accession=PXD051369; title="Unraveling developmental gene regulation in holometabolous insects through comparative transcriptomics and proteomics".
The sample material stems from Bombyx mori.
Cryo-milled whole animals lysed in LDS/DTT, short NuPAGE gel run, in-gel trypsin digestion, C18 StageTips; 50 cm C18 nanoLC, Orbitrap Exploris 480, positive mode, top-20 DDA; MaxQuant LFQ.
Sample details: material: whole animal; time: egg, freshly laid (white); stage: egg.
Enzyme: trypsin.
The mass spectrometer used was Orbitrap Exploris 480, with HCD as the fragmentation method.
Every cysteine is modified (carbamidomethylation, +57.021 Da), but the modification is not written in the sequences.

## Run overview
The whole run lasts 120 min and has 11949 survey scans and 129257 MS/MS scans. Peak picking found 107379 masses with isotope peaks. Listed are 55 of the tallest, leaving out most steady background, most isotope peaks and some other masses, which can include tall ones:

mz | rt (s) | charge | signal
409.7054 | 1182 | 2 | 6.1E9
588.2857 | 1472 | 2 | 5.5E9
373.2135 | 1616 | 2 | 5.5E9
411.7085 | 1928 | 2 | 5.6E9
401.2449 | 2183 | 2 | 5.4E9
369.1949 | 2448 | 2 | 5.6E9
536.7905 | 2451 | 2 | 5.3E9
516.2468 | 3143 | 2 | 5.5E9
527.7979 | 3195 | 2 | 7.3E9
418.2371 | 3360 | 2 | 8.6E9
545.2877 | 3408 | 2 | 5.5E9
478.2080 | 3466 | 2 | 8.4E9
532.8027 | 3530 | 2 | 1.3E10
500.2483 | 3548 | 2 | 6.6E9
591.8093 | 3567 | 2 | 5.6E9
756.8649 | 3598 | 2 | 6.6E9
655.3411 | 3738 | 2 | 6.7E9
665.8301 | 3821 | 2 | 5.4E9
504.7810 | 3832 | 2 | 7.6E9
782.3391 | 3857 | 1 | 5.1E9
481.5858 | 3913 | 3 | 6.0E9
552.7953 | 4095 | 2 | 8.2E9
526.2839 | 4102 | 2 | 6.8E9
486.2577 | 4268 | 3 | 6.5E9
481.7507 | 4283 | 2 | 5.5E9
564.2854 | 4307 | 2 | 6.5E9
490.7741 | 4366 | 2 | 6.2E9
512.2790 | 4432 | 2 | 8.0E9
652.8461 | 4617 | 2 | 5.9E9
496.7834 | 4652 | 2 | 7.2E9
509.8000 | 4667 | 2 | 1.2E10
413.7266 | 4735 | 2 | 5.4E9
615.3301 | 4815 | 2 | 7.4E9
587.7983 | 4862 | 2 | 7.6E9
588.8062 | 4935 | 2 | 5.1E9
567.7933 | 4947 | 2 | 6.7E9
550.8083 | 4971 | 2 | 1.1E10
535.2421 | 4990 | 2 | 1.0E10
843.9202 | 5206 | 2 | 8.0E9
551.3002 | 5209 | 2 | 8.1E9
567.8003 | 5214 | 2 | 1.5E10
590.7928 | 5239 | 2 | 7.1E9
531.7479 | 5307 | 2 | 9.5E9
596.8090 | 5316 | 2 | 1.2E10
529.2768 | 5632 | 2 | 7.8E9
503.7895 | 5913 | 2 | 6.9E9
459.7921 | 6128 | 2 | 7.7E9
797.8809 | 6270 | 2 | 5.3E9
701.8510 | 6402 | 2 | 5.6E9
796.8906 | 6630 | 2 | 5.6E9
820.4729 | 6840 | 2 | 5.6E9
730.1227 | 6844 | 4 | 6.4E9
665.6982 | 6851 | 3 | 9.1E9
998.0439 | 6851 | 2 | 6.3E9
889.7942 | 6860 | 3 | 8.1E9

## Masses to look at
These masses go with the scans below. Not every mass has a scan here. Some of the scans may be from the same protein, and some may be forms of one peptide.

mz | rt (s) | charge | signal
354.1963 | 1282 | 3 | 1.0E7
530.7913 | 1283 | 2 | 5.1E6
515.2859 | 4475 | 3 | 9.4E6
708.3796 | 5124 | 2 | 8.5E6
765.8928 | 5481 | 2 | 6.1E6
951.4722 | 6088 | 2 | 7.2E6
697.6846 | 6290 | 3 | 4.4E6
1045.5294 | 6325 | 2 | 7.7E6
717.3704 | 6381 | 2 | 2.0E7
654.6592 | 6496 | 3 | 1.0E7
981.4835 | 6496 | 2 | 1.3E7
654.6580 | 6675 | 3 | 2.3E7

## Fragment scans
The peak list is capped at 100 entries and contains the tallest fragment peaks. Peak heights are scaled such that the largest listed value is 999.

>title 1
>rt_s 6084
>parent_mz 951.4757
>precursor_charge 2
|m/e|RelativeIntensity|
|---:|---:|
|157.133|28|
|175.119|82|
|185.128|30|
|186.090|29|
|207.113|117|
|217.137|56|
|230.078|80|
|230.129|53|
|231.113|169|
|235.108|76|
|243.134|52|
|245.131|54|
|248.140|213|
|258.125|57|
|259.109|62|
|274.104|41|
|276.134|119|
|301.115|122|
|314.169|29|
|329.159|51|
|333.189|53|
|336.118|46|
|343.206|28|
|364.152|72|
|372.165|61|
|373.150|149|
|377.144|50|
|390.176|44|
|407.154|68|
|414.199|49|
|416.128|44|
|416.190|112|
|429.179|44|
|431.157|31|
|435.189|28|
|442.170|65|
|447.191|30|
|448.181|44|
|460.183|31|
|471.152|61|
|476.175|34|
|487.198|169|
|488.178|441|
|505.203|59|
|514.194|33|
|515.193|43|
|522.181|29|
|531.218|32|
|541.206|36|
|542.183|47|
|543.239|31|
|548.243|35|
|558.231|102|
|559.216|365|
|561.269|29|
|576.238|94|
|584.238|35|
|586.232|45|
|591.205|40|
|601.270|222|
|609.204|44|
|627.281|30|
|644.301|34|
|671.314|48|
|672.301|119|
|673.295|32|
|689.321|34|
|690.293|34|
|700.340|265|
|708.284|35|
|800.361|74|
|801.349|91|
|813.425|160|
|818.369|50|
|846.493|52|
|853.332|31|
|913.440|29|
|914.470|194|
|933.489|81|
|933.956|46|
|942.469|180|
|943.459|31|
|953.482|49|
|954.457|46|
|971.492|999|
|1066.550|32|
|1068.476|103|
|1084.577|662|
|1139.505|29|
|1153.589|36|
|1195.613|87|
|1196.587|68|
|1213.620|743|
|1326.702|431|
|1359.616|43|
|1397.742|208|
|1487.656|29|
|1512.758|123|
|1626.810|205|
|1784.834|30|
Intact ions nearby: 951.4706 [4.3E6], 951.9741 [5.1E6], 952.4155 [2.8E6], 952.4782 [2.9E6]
Interpreted peaks: 157.13 = int(AL-CO); 175.12 = y1; 185.13 = int(AL); 186.09 = int(NA); 230.08 = int(ND); 243.13 = int(LE); 248.14 = a2; 258.13 = b2-H2O; 259.11 = b2-NH3; 276.13 = b2; 301.12 = int(NDA); 314.17 = int(ALE); 329.16 = y3; 372.17 = b3-H2O; 373.15 = b3-NH3; 377.14 = int(FND); 390.18 = b3; 414.20 = int(NDAL); 416.19 = y4; 448.18 = int(FNDA); 487.20 = b4-H2O; 488.18 = b4-NH3; 505.20 = b4; 548.24 = a5; 558.23 = b5-H2O; 559.22 = b5-NH3; 576.24 = b5; 584.24 = y6-NH3; 601.27 = y6; 671.31 = b6-H2O; 672.30 = b6-NH3; 689.32 = b6; 700.34 = y7; 800.36 = b7-H2O; 801.35 = b7-NH3; 813.43 = y8; 818.37 = b7; 913.44 = b8-H2O; 914.47 = y9; 942.47 = precursor-H2O^2; 953.48 = y10-H2O; 954.46 = y10-NH3; 971.49 = y10; 1084.58 = y11; 1195.61 = y12-H2O; 1196.59 = y12-NH3; 1213.62 = y12; 1326.70 = y13; 1397.74 = y14; 1512.76 = y15; 1626.81 = y16
Possible sequences:
- QFNDALELGTIVNASGD[-18.0106]R (prob. 85%)
From: Low molecular mass lipoprotein PBMHP-12 (P09335)

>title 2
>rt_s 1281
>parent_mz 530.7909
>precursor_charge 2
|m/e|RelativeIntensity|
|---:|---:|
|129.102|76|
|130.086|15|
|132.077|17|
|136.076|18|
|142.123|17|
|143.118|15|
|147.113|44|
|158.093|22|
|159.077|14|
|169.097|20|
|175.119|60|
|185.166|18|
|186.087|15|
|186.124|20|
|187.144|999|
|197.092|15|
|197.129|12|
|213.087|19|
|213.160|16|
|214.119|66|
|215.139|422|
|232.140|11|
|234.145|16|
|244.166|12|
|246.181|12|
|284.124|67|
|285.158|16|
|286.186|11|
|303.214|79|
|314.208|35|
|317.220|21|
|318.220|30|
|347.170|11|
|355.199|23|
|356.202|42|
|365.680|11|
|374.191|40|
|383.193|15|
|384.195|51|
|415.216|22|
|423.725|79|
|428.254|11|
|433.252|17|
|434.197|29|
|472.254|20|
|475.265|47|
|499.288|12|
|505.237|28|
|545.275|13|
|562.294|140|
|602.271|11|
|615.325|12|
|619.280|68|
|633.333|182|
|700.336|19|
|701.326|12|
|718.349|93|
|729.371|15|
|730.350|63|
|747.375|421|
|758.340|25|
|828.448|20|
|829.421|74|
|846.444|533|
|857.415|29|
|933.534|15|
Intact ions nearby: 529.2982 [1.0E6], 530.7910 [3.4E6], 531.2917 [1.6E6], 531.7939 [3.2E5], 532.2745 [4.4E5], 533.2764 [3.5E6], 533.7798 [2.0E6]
Interpreted peaks: 129.10 = y1-H2O; 130.09 = y1-NH3; 147.11 = y1; 158.09 = int(NA-CO); 159.08 = int(AS); 185.17 = int(IV-CO); 186.09 = int(NA); 186.12 = int(VN-CO); 187.14 = a2; 197.13 = b2-H2O; 213.16 = int(IV); 214.12 = int(VN); 215.14 = b2; 285.16 = int(VNA); 286.19 = y2-NH3; 303.21 = y2; 314.21 = b3; 365.68 = y7-NH3^2; 374.19 = y7^2; 415.22 = y8-NH3^2; 423.73 = y8^2; 428.25 = b4; 475.27 = y4; 499.29 = b5; 562.29 = y5; 615.33 = y6-H2O; 633.33 = y6; 729.37 = y7-H2O; 730.35 = y7-NH3; 747.38 = y7; 829.42 = y8-NH3; 846.44 = y8
Possible sequences:
- TIVNASGDRK (prob. 99%)
From: Low molecular mass lipoprotein PBMHP-12 (P09335)

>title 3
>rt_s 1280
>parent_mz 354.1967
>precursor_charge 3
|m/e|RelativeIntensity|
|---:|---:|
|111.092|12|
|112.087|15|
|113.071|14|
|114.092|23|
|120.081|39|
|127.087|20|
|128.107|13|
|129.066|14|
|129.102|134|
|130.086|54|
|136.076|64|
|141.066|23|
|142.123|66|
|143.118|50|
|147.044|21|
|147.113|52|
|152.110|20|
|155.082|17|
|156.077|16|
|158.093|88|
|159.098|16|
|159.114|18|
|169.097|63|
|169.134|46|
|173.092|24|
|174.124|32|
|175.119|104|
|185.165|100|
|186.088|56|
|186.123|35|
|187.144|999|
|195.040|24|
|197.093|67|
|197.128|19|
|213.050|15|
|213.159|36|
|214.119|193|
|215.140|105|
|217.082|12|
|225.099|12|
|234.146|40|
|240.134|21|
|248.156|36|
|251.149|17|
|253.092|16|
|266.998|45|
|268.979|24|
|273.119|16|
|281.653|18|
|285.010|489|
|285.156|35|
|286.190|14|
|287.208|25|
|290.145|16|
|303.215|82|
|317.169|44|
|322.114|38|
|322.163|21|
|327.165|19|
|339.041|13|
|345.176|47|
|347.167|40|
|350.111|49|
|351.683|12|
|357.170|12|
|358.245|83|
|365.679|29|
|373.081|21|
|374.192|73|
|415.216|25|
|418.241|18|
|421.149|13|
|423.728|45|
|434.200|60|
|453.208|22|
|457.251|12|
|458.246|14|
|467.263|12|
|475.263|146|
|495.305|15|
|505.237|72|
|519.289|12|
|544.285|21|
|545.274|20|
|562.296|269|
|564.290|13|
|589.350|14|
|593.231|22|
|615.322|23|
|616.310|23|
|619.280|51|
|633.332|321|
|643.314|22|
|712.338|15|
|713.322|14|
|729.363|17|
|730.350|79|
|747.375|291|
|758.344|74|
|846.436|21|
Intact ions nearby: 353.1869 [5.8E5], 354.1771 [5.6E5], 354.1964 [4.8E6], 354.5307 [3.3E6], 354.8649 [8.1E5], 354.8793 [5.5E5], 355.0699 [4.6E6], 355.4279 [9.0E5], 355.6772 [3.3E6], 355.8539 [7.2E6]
The same neutral mass as scan 2, in a different charge state and at about the same time. Recurring here: scan 2's y2, y4, y5, y6, y7, y7^2, y8 and y8^2.
Interpreted peaks: 112.09 = immonium R-NH3; 129.10 = y1-H2O; 130.09 = y1-NH3; 147.11 = y1; 152.11 = y2^2; 158.09 = int(NA-CO); 185.17 = int(IV-CO); 186.09 = int(NA); 186.12 = int(VN-CO); 187.14 = a2; 197.13 = b2-H2O; 213.16 = int(IV); 214.12 = int(VN); 215.14 = b2; 273.12 = int(NAS); 281.65 = y5^2; 285.16 = int(VNA); 286.19 = y2-NH3; 303.22 = y2; 317.17 = y6^2; 365.68 = y7-NH3^2; 374.19 = y7^2; 415.22 = y8-NH3^2; 418.24 = y3; 423.73 = y8^2; 457.25 = y4-H2O; 475.26 = y4; 544.29 = y5-H2O; 545.27 = y5-NH3; 562.30 = y5; 615.32 = y6-H2O; 616.31 = y6-NH3; 633.33 = y6; 729.36 = y7-H2O; 730.35 = y7-NH3; 747.38 = y7; 846.44 = y8
Possible sequences:
- TIVNASGDRK (prob. 99%)
From: Low molecular mass lipoprotein PBMHP-12 (P09335)

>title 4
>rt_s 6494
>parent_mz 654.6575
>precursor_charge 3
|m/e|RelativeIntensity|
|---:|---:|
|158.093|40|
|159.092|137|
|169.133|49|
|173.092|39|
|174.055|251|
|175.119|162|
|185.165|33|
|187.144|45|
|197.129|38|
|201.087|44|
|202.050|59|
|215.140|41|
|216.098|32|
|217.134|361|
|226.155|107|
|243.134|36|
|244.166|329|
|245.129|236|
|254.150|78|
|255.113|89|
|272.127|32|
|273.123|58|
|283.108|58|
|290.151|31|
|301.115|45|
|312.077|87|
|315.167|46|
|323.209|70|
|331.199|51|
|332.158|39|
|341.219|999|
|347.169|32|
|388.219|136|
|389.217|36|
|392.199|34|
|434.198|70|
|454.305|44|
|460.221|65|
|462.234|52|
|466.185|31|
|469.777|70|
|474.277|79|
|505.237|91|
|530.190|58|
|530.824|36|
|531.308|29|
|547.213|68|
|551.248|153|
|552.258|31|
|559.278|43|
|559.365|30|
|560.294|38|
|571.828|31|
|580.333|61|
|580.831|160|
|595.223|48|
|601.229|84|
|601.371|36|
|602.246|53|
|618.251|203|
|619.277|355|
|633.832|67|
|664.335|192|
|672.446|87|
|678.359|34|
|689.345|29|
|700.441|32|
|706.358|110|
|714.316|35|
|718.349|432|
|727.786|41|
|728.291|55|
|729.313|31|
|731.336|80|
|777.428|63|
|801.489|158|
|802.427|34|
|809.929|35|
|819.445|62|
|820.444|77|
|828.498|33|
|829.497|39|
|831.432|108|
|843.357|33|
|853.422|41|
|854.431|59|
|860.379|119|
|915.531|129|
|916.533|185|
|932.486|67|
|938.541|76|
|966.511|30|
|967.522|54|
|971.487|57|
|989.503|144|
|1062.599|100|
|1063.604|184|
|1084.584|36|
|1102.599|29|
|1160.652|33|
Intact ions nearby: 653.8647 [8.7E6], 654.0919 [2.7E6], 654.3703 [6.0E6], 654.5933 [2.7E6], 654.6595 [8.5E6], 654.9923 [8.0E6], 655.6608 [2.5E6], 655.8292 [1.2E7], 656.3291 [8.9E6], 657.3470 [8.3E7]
Interpreted peaks: 158.09 = y1-NH3; 175.12 = y1; 216.10 = int(ASG); 273.12 = y2-NH3; 290.15 = y2; 301.12 = b2-NH3; 347.17 = y3; 434.20 = y4; 505.24 = y5; 530.19 = b4-NH3; 547.21 = b4; 601.23 = b5-NH3; 602.25 = y6-NH3; 618.25 = b5; 619.28 = y6; 714.32 = b6-NH3; 718.35 = y7; 731.34 = b6; 831.43 = y8; 843.36 = b7-NH3; 860.38 = b7; 932.49 = y9; 971.49 = y10-H2O; 989.50 = y10; 1084.58 = y11-H2O; 1102.60 = y11
Possible sequences:
- [+42.0106]-QFNDALELGTIVNASGDR (prob. 85%)
From: Low molecular mass lipoprotein PBMHP-12 (P09335)

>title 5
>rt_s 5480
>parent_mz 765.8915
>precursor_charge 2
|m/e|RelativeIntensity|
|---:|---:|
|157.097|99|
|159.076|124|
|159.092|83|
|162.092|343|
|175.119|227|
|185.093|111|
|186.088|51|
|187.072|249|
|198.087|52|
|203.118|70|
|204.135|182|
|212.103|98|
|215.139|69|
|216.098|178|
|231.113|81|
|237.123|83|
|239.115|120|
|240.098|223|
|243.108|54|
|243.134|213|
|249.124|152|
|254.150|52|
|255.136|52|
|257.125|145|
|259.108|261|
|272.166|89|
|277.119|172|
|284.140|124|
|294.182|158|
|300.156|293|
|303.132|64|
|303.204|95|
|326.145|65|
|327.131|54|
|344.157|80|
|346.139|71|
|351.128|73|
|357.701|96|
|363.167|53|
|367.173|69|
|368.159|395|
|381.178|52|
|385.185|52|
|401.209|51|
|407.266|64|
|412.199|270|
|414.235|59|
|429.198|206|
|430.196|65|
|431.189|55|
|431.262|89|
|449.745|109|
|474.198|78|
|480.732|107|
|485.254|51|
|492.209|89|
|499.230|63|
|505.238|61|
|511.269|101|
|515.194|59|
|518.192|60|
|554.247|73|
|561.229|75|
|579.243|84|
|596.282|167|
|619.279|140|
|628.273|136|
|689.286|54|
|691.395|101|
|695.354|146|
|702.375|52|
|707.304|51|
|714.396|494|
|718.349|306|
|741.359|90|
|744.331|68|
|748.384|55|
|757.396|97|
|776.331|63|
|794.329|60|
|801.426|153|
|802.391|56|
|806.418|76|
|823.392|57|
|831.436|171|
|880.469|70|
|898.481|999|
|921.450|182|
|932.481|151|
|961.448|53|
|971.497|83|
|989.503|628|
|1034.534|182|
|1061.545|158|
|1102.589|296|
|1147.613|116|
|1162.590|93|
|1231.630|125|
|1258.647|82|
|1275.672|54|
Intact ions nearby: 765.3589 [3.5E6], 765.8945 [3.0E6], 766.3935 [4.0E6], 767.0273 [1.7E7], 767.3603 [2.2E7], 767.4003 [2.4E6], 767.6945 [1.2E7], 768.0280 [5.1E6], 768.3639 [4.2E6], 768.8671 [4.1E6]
Against scan 4, the neutral mass is about 431.18 Da lighter. The peaks in common include scan 4's y1, y5, y6, y7, y8, y9, y10 and y11. Moved by the same mass: that scan's b5 to 187.07 (b2 here), b6 to 300.16 (b3 here), b7 to 429.20 (b4 here).
Interpreted peaks: 159.08 = a2; 175.12 = y1; 187.07 = b2; 198.09 = int(ASG-H2O); 216.10 = int(ASG); 300.16 = b3; 429.20 = b4; 505.24 = y5; 619.28 = y6; 718.35 = y7; 831.44 = y8; 932.48 = y9; 971.50 = y10-H2O; 989.50 = y10; 1102.59 = y11; 1231.63 = y12
Possible sequences:
- DALELGTIVNASGDR (prob. 99%)
From: Low molecular mass lipoprotein PBMHP-12 (P09335)

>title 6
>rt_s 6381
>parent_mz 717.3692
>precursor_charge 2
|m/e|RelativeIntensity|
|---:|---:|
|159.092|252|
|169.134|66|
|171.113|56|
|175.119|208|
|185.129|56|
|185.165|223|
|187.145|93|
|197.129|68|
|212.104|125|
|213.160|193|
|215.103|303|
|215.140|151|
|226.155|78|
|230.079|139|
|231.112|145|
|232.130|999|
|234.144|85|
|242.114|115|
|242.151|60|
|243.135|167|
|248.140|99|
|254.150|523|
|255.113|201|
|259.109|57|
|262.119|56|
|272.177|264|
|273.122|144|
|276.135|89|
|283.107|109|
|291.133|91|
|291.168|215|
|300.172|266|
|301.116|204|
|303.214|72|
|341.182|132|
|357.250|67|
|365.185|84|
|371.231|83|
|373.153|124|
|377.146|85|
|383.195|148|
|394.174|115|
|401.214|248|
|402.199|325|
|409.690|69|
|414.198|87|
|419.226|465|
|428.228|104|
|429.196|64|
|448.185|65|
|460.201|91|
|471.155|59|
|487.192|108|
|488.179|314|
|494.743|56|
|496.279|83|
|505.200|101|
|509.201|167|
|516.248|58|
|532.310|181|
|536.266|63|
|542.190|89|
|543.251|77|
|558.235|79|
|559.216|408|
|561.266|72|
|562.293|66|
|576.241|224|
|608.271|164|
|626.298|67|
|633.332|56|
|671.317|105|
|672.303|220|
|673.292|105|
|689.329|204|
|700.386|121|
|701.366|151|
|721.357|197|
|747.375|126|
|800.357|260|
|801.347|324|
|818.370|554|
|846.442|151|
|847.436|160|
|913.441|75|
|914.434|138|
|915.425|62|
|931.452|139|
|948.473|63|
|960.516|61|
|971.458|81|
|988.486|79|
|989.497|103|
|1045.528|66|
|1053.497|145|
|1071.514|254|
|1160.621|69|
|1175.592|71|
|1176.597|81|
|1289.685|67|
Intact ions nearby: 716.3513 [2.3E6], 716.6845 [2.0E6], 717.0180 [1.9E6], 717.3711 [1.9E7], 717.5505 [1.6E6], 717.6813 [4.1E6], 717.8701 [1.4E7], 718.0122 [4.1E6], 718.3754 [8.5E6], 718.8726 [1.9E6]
Against scan 1, the neutral mass is about 468.21 Da lighter. Shared peaks include that scan's b2, b4, b5, b6 and b7. Shifted by that mass: that scan's y7 to 232.13 (y2 here).
Interpreted peaks: 215.10 = y2-NH3; 232.13 = y2; 248.14 = a2; 259.11 = b2-NH3; 276.14 = b2; 301.12 = int(NDA); 371.23 = int(GTIV); 373.15 = b3-NH3; 377.15 = int(FND); 414.20 = int(NDAL); 429.20 = int(DALE); 448.19 = int(FNDA); 487.19 = b4-H2O; 488.18 = b4-NH3; 505.20 = b4; 558.24 = b5-H2O; 559.22 = b5-NH3; 576.24 = b5; 671.32 = b6-H2O; 672.30 = b6-NH3; 689.33 = b6; 800.36 = b7-H2O; 801.35 = b7-NH3; 818.37 = b7; 913.44 = b8-H2O; 914.43 = b8-NH3; 931.45 = b8; 971.46 = b9-NH3; 988.49 = b9; 1071.51 = b10-H2O
Possible sequences:
- QFNDALELGTIVN (prob. 99%)
From: Low molecular mass lipoprotein PBMHP-12 (P09335)

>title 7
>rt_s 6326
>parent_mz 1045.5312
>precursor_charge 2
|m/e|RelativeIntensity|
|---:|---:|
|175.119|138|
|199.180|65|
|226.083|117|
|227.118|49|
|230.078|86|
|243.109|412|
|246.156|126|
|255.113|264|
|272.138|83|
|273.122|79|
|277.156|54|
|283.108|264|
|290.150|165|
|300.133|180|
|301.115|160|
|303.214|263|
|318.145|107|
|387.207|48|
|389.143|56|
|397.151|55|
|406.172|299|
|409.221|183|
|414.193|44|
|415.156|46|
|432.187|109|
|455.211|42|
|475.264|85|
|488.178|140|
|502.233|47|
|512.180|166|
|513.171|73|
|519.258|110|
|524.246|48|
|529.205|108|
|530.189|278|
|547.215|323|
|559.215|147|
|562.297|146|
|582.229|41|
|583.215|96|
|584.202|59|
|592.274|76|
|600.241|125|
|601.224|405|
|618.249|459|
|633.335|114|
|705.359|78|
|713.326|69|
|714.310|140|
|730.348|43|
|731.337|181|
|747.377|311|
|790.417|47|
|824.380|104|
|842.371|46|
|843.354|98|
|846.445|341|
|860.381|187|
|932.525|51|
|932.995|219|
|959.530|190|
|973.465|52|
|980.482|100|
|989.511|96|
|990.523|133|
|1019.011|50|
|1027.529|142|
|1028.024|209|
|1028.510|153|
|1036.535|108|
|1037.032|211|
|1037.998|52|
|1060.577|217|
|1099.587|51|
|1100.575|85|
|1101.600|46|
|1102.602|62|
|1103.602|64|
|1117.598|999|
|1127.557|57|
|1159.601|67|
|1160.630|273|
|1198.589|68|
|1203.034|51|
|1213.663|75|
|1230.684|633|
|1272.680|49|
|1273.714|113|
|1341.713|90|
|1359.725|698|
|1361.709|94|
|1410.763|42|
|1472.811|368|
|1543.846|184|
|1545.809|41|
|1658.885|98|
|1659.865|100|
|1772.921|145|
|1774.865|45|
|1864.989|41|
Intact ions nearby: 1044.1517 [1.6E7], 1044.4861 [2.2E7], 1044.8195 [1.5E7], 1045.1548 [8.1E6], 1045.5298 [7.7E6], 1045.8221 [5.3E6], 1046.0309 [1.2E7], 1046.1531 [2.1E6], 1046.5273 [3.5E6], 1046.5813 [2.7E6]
Interpreted peaks: -
Possible sequences: unassigned

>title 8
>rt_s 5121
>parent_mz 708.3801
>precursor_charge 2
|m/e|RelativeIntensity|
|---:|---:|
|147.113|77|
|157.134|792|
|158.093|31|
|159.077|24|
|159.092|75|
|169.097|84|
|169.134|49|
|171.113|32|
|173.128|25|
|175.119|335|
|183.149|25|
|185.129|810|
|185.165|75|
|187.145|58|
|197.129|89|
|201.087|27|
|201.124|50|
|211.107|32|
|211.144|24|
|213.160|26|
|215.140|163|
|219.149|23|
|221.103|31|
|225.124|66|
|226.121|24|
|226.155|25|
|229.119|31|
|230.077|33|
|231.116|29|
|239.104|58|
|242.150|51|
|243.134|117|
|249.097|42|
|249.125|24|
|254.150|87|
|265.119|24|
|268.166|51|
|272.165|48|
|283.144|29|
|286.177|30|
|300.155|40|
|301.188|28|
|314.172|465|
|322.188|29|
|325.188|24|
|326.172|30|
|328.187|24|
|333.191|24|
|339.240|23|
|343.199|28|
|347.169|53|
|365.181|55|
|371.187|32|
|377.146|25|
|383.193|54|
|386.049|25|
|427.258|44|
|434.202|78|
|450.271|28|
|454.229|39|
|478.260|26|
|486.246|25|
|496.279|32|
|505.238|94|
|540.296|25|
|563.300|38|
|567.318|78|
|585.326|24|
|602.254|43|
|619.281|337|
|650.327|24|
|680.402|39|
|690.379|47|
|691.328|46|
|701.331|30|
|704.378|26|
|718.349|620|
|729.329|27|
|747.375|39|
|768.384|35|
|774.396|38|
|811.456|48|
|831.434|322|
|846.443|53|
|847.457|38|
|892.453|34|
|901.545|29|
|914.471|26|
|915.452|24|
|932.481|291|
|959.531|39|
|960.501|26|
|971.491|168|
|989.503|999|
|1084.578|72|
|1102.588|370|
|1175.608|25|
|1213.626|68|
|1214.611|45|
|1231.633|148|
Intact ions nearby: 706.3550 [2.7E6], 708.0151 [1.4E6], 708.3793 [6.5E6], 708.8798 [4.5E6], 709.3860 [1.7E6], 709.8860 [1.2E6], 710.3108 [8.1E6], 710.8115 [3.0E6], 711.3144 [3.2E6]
Relative to scan 5, the neutral mass is about 115.02 Da lighter. The peaks in common include scan 5's y5, y6, y7, y8, y9, y10, y11 and y12. Moved by the same mass: scan 5's b3 to 185.13 (b2 here), b4 to 314.17 (b3 here).
Interpreted peaks: 157.13 = a2; 158.09 = y1-NH3; 159.08 = int(GT); 171.11 = int(LG); 175.12 = y1; 185.13 = b2; 185.17 = int(IV-CO); 187.15 = int(TI-CO); 197.13 = int(TI-H2O); 213.16 = int(IV); 215.14 = int(TI); 225.12 = int(LE-H2O); 243.13 = int(LE); 286.18 = a3; 300.16 = int(ELG); 314.17 = b3; 347.17 = y3; 427.26 = b4; 434.20 = y4; 486.25 = y10-H2O^2; 505.24 = y5; 567.32 = b6-H2O; 585.33 = b6; 602.25 = y6-NH3; 619.28 = y6; 680.40 = b7-H2O; 718.35 = y7; 831.43 = y8; 914.47 = y9-H2O; 915.45 = y9-NH3; 932.48 = y9; 971.49 = y10-H2O; 989.50 = y10; 1084.58 = y11-H2O; 1102.59 = y11; 1213.63 = y12-H2O; 1214.61 = y12-NH3; 1231.63 = y12
Possible sequences:
- ALELGTIVNASGDR (prob. 99%)
From: Low molecular mass lipoprotein PBMHP-12 (P09335)

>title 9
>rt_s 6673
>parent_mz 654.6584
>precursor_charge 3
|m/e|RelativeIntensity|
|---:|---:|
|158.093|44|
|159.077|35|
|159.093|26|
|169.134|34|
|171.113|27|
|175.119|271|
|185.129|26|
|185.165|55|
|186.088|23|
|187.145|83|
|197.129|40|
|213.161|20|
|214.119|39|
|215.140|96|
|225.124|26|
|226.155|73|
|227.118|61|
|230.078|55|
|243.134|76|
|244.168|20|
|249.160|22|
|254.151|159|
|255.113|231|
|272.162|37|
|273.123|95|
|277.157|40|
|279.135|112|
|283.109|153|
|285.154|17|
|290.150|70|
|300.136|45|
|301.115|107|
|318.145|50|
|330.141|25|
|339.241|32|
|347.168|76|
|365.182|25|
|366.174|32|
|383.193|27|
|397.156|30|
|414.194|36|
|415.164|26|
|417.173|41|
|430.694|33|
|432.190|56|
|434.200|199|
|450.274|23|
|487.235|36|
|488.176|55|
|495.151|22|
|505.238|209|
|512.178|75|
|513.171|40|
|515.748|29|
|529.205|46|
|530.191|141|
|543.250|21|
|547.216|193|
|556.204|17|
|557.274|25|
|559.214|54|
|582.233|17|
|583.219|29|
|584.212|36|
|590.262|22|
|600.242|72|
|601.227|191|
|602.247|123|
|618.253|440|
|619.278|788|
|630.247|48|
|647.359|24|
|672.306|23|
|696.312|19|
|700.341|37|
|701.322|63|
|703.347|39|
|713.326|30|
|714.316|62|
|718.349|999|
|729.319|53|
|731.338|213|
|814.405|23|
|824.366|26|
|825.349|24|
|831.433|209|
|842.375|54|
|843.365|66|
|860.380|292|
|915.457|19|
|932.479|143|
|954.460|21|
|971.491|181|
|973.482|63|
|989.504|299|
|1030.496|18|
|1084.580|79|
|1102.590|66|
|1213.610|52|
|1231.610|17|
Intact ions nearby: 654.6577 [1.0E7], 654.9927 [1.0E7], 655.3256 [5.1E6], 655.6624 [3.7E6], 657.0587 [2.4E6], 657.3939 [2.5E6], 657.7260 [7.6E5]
Same precursor as scan 4, but 3 min later. The peaks in common include scan 4's y4, y5, y6, y7, y8, y9, y10 and y11.
Interpreted peaks: 158.09 = y1-NH3; 159.08 = int(GT); 171.11 = int(LG); 175.12 = y1; 185.13 = int(AL); 185.17 = int(IV-CO); 186.09 = int(NA); 187.15 = int(TI-CO); 197.13 = int(TI-H2O); 213.16 = int(IV); 214.12 = int(VN); 215.14 = int(TI); 225.12 = int(LE-H2O); 230.08 = int(ND); 243.13 = int(LE); 254.15 = int(LGT-H2O); 272.16 = int(LGT); 273.12 = y2-NH3; 285.15 = int(VNA); 290.15 = y2; 300.14 = b2-H2O; 301.12 = b2-NH3; 318.15 = b2; 330.14 = y3-NH3; 347.17 = y3; 415.16 = b3-NH3; 417.17 = y4-NH3; 432.19 = b3; 434.20 = y4; 505.24 = y5; 529.21 = b4-H2O; 530.19 = b4-NH3; 547.22 = b4; 590.26 = a5; 600.24 = b5-H2O; 601.23 = b5-NH3; 618.25 = b5; 619.28 = y6; 700.34 = y7-H2O; 701.32 = y7-NH3; 703.35 = a6; 713.33 = b6-H2O; 714.32 = b6-NH3; 718.35 = y7; 731.34 = b6; 814.41 = y8-NH3; 831.43 = y8; 842.38 = b7-H2O; 860.38 = b7; 915.46 = y9-NH3; 932.48 = y9; 971.49 = y10-H2O; 989.50 = y10; 1030.50 = b9; 1084.58 = y11-H2O; 1102.59 = y11; 1213.61 = y12-H2O
Possible sequences:
- [+42.0106]-QFNDALELGTIVNASGDR (prob. 80%)
From: Low molecular mass lipoprotein PBMHP-12 (P09335), if the peptide is right

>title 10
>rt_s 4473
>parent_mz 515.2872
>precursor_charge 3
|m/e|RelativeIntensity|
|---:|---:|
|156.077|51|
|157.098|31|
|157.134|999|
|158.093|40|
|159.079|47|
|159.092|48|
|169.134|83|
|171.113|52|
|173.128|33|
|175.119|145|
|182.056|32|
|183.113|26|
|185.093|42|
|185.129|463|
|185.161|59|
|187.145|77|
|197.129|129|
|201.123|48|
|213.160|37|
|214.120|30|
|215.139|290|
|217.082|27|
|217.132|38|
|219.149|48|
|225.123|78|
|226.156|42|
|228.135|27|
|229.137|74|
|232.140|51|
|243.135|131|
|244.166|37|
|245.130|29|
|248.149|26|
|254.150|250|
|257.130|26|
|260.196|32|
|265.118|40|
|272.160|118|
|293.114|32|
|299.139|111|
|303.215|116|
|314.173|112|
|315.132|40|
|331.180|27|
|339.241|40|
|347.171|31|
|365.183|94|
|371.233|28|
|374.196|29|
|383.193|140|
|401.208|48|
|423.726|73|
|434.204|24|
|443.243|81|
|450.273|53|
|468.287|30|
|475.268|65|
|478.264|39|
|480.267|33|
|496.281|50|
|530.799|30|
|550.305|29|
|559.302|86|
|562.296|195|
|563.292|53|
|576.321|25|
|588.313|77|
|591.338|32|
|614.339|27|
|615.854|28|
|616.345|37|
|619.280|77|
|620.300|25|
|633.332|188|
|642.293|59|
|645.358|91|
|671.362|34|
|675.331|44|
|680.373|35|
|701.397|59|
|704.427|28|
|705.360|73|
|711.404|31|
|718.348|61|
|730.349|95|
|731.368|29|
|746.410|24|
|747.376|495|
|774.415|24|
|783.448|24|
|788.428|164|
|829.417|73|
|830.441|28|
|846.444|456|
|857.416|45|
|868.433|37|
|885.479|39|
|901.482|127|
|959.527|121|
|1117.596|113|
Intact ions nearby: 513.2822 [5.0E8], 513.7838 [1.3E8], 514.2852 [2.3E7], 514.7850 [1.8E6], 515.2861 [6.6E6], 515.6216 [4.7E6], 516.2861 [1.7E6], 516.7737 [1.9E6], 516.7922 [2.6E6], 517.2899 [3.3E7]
Against scan 8, the neutral mass is about 128.09 Da heavier. Shared peaks include that scan's b2 and b3. Moved by the same mass: scan 8's y1 to 303.22 (y2 here), y3 to 475.27 (y4 here), y4 to 562.30 (y5 here), y5 to 633.33 (y6 here), y6 to 747.38 (y7 here).
Interpreted peaks: 157.13 = a2; 171.11 = int(LG); 185.13 = b2; 187.15 = int(TI-CO); 197.13 = int(TI-H2O); 213.16 = int(IV); 214.12 = int(VN); 215.14 = int(TI); 225.12 = int(LE-H2O); 243.14 = int(LE); 254.15 = int(LGT-H2O); 272.16 = int(LGT); 303.22 = y2; 314.17 = b3; 365.18 = y7-H2O^2; 371.23 = int(GTIV); 374.20 = y7^2; 423.73 = y8^2; 475.27 = y4; 480.27 = y9^2; 530.80 = y10^2; 550.31 = y11-H2O^2; 559.30 = y11^2; 562.30 = y5; 633.33 = y6; 671.36 = y13-H2O^2; 680.37 = y13^2; 730.35 = y7-NH3; 747.38 = y7; 829.42 = y8-NH3; 846.44 = y8; 959.53 = y9; 1117.60 = y11
Possible sequences:
- ALELGTIVNASGDRK (prob. 99%)
From: Low molecular mass lipoprotein PBMHP-12 (P09335)

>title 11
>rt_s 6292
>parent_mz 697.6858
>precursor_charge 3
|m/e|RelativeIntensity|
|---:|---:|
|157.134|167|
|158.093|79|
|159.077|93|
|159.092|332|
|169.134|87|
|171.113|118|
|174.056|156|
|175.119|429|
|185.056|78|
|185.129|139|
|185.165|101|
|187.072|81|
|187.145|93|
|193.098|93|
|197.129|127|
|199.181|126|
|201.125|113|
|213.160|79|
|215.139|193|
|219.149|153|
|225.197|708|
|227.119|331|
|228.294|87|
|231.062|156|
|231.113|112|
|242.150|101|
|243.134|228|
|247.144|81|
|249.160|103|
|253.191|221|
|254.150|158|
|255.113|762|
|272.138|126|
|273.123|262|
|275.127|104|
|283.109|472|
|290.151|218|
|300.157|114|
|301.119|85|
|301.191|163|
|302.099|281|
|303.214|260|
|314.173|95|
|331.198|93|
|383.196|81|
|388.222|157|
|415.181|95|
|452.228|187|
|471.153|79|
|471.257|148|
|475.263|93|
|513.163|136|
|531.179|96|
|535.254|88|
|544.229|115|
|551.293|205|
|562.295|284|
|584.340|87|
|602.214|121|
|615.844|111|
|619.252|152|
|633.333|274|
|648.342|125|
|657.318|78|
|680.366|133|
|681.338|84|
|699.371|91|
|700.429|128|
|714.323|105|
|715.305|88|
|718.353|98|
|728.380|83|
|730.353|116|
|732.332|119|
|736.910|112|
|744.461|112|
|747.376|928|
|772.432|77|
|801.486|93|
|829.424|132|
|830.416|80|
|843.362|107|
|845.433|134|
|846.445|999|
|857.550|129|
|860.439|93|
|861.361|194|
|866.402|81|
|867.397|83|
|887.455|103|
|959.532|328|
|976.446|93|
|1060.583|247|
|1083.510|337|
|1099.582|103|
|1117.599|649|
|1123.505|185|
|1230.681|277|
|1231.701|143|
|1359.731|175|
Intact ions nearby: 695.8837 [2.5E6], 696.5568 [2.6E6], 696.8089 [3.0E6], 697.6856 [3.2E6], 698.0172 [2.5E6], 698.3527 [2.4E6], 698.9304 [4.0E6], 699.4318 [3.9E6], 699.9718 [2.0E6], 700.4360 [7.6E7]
Against scan 10, the neutral mass is about 547.20 Da heavier. Shared peaks include scan 10's y4, y5, y6, y7, y8, y9, y11 and y13^2. Moved by the same mass: scan 10's b2 to 732.33 (b6 here).
Interpreted peaks: 300.16 = int(DAL); 303.21 = y2; 314.17 = int(ALE); 475.26 = y4; 562.30 = y5; 615.84 = y12^2; 619.25 = b5; 633.33 = y6; 680.37 = y13^2; 714.32 = b6-H2O; 715.31 = b6-NH3; 730.35 = y7-NH3; 732.33 = b6; 736.91 = y14^2; 747.38 = y7; 772.43 = y15^2; 829.42 = y8-NH3; 843.36 = b7-H2O; 846.45 = y8; 959.53 = y9; 1060.58 = y10; 1099.58 = y11-H2O; 1117.60 = y11; 1230.68 = y12; 1359.73 = y13
Possible sequences:
- [+43.0058]-QFNDALELGTIVNASGDRK (prob. 70%)
From: Low molecular mass lipoprotein PBMHP-12 (P09335), if the peptide is right

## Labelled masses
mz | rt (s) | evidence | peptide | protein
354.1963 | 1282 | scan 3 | TIVNASGDRK | Low molecular mass lipoprotein PBMHP-12 (P09335)
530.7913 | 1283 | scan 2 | TIVNASGDRK | Low molecular mass lipoprotein PBMHP-12 (P09335)
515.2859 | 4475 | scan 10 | ALELGTIVNASGDRK | Low molecular mass lipoprotein PBMHP-12 (P09335)
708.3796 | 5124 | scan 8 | ALELGTIVNASGDR | Low molecular mass lipoprotein PBMHP-12 (P09335)
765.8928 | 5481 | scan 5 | DALELGTIVNASGDR | Low molecular mass lipoprotein PBMHP-12 (P09335)
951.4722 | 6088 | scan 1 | QFNDALELGTIVNASGD[-18.0106]R | Low molecular mass lipoprotein PBMHP-12 (P09335)
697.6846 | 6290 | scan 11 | [+43.0058]-QFNDALELGTIVNASGDRK (uncertain) | Low molecular mass lipoprotein PBMHP-12 (P09335), if the peptide is right
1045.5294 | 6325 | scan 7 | not assigned | -
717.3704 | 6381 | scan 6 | QFNDALELGTIVN | Low molecular mass lipoprotein PBMHP-12 (P09335)
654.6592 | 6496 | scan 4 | [+42.0106]-QFNDALELGTIVNASGDR | Low molecular mass lipoprotein PBMHP-12 (P09335)
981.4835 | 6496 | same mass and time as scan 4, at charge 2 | [+42.0106]-QFNDALELGTIVNASGDR | Low molecular mass lipoprotein PBMHP-12 (P09335)
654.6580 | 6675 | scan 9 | [+42.0106]-QFNDALELGTIVNASGDR (uncertain) | Low molecular mass lipoprotein PBMHP-12 (P09335), if the peptide is right

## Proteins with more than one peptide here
- Scans 1, 2, 3, 4, 5, 6, 8 and 10: 6 peptides of Low molecular mass lipoprotein PBMHP-12 (P09335). These scans cover residues 224-242 of its 264 residues. Scans 9 and 11 may belong here too.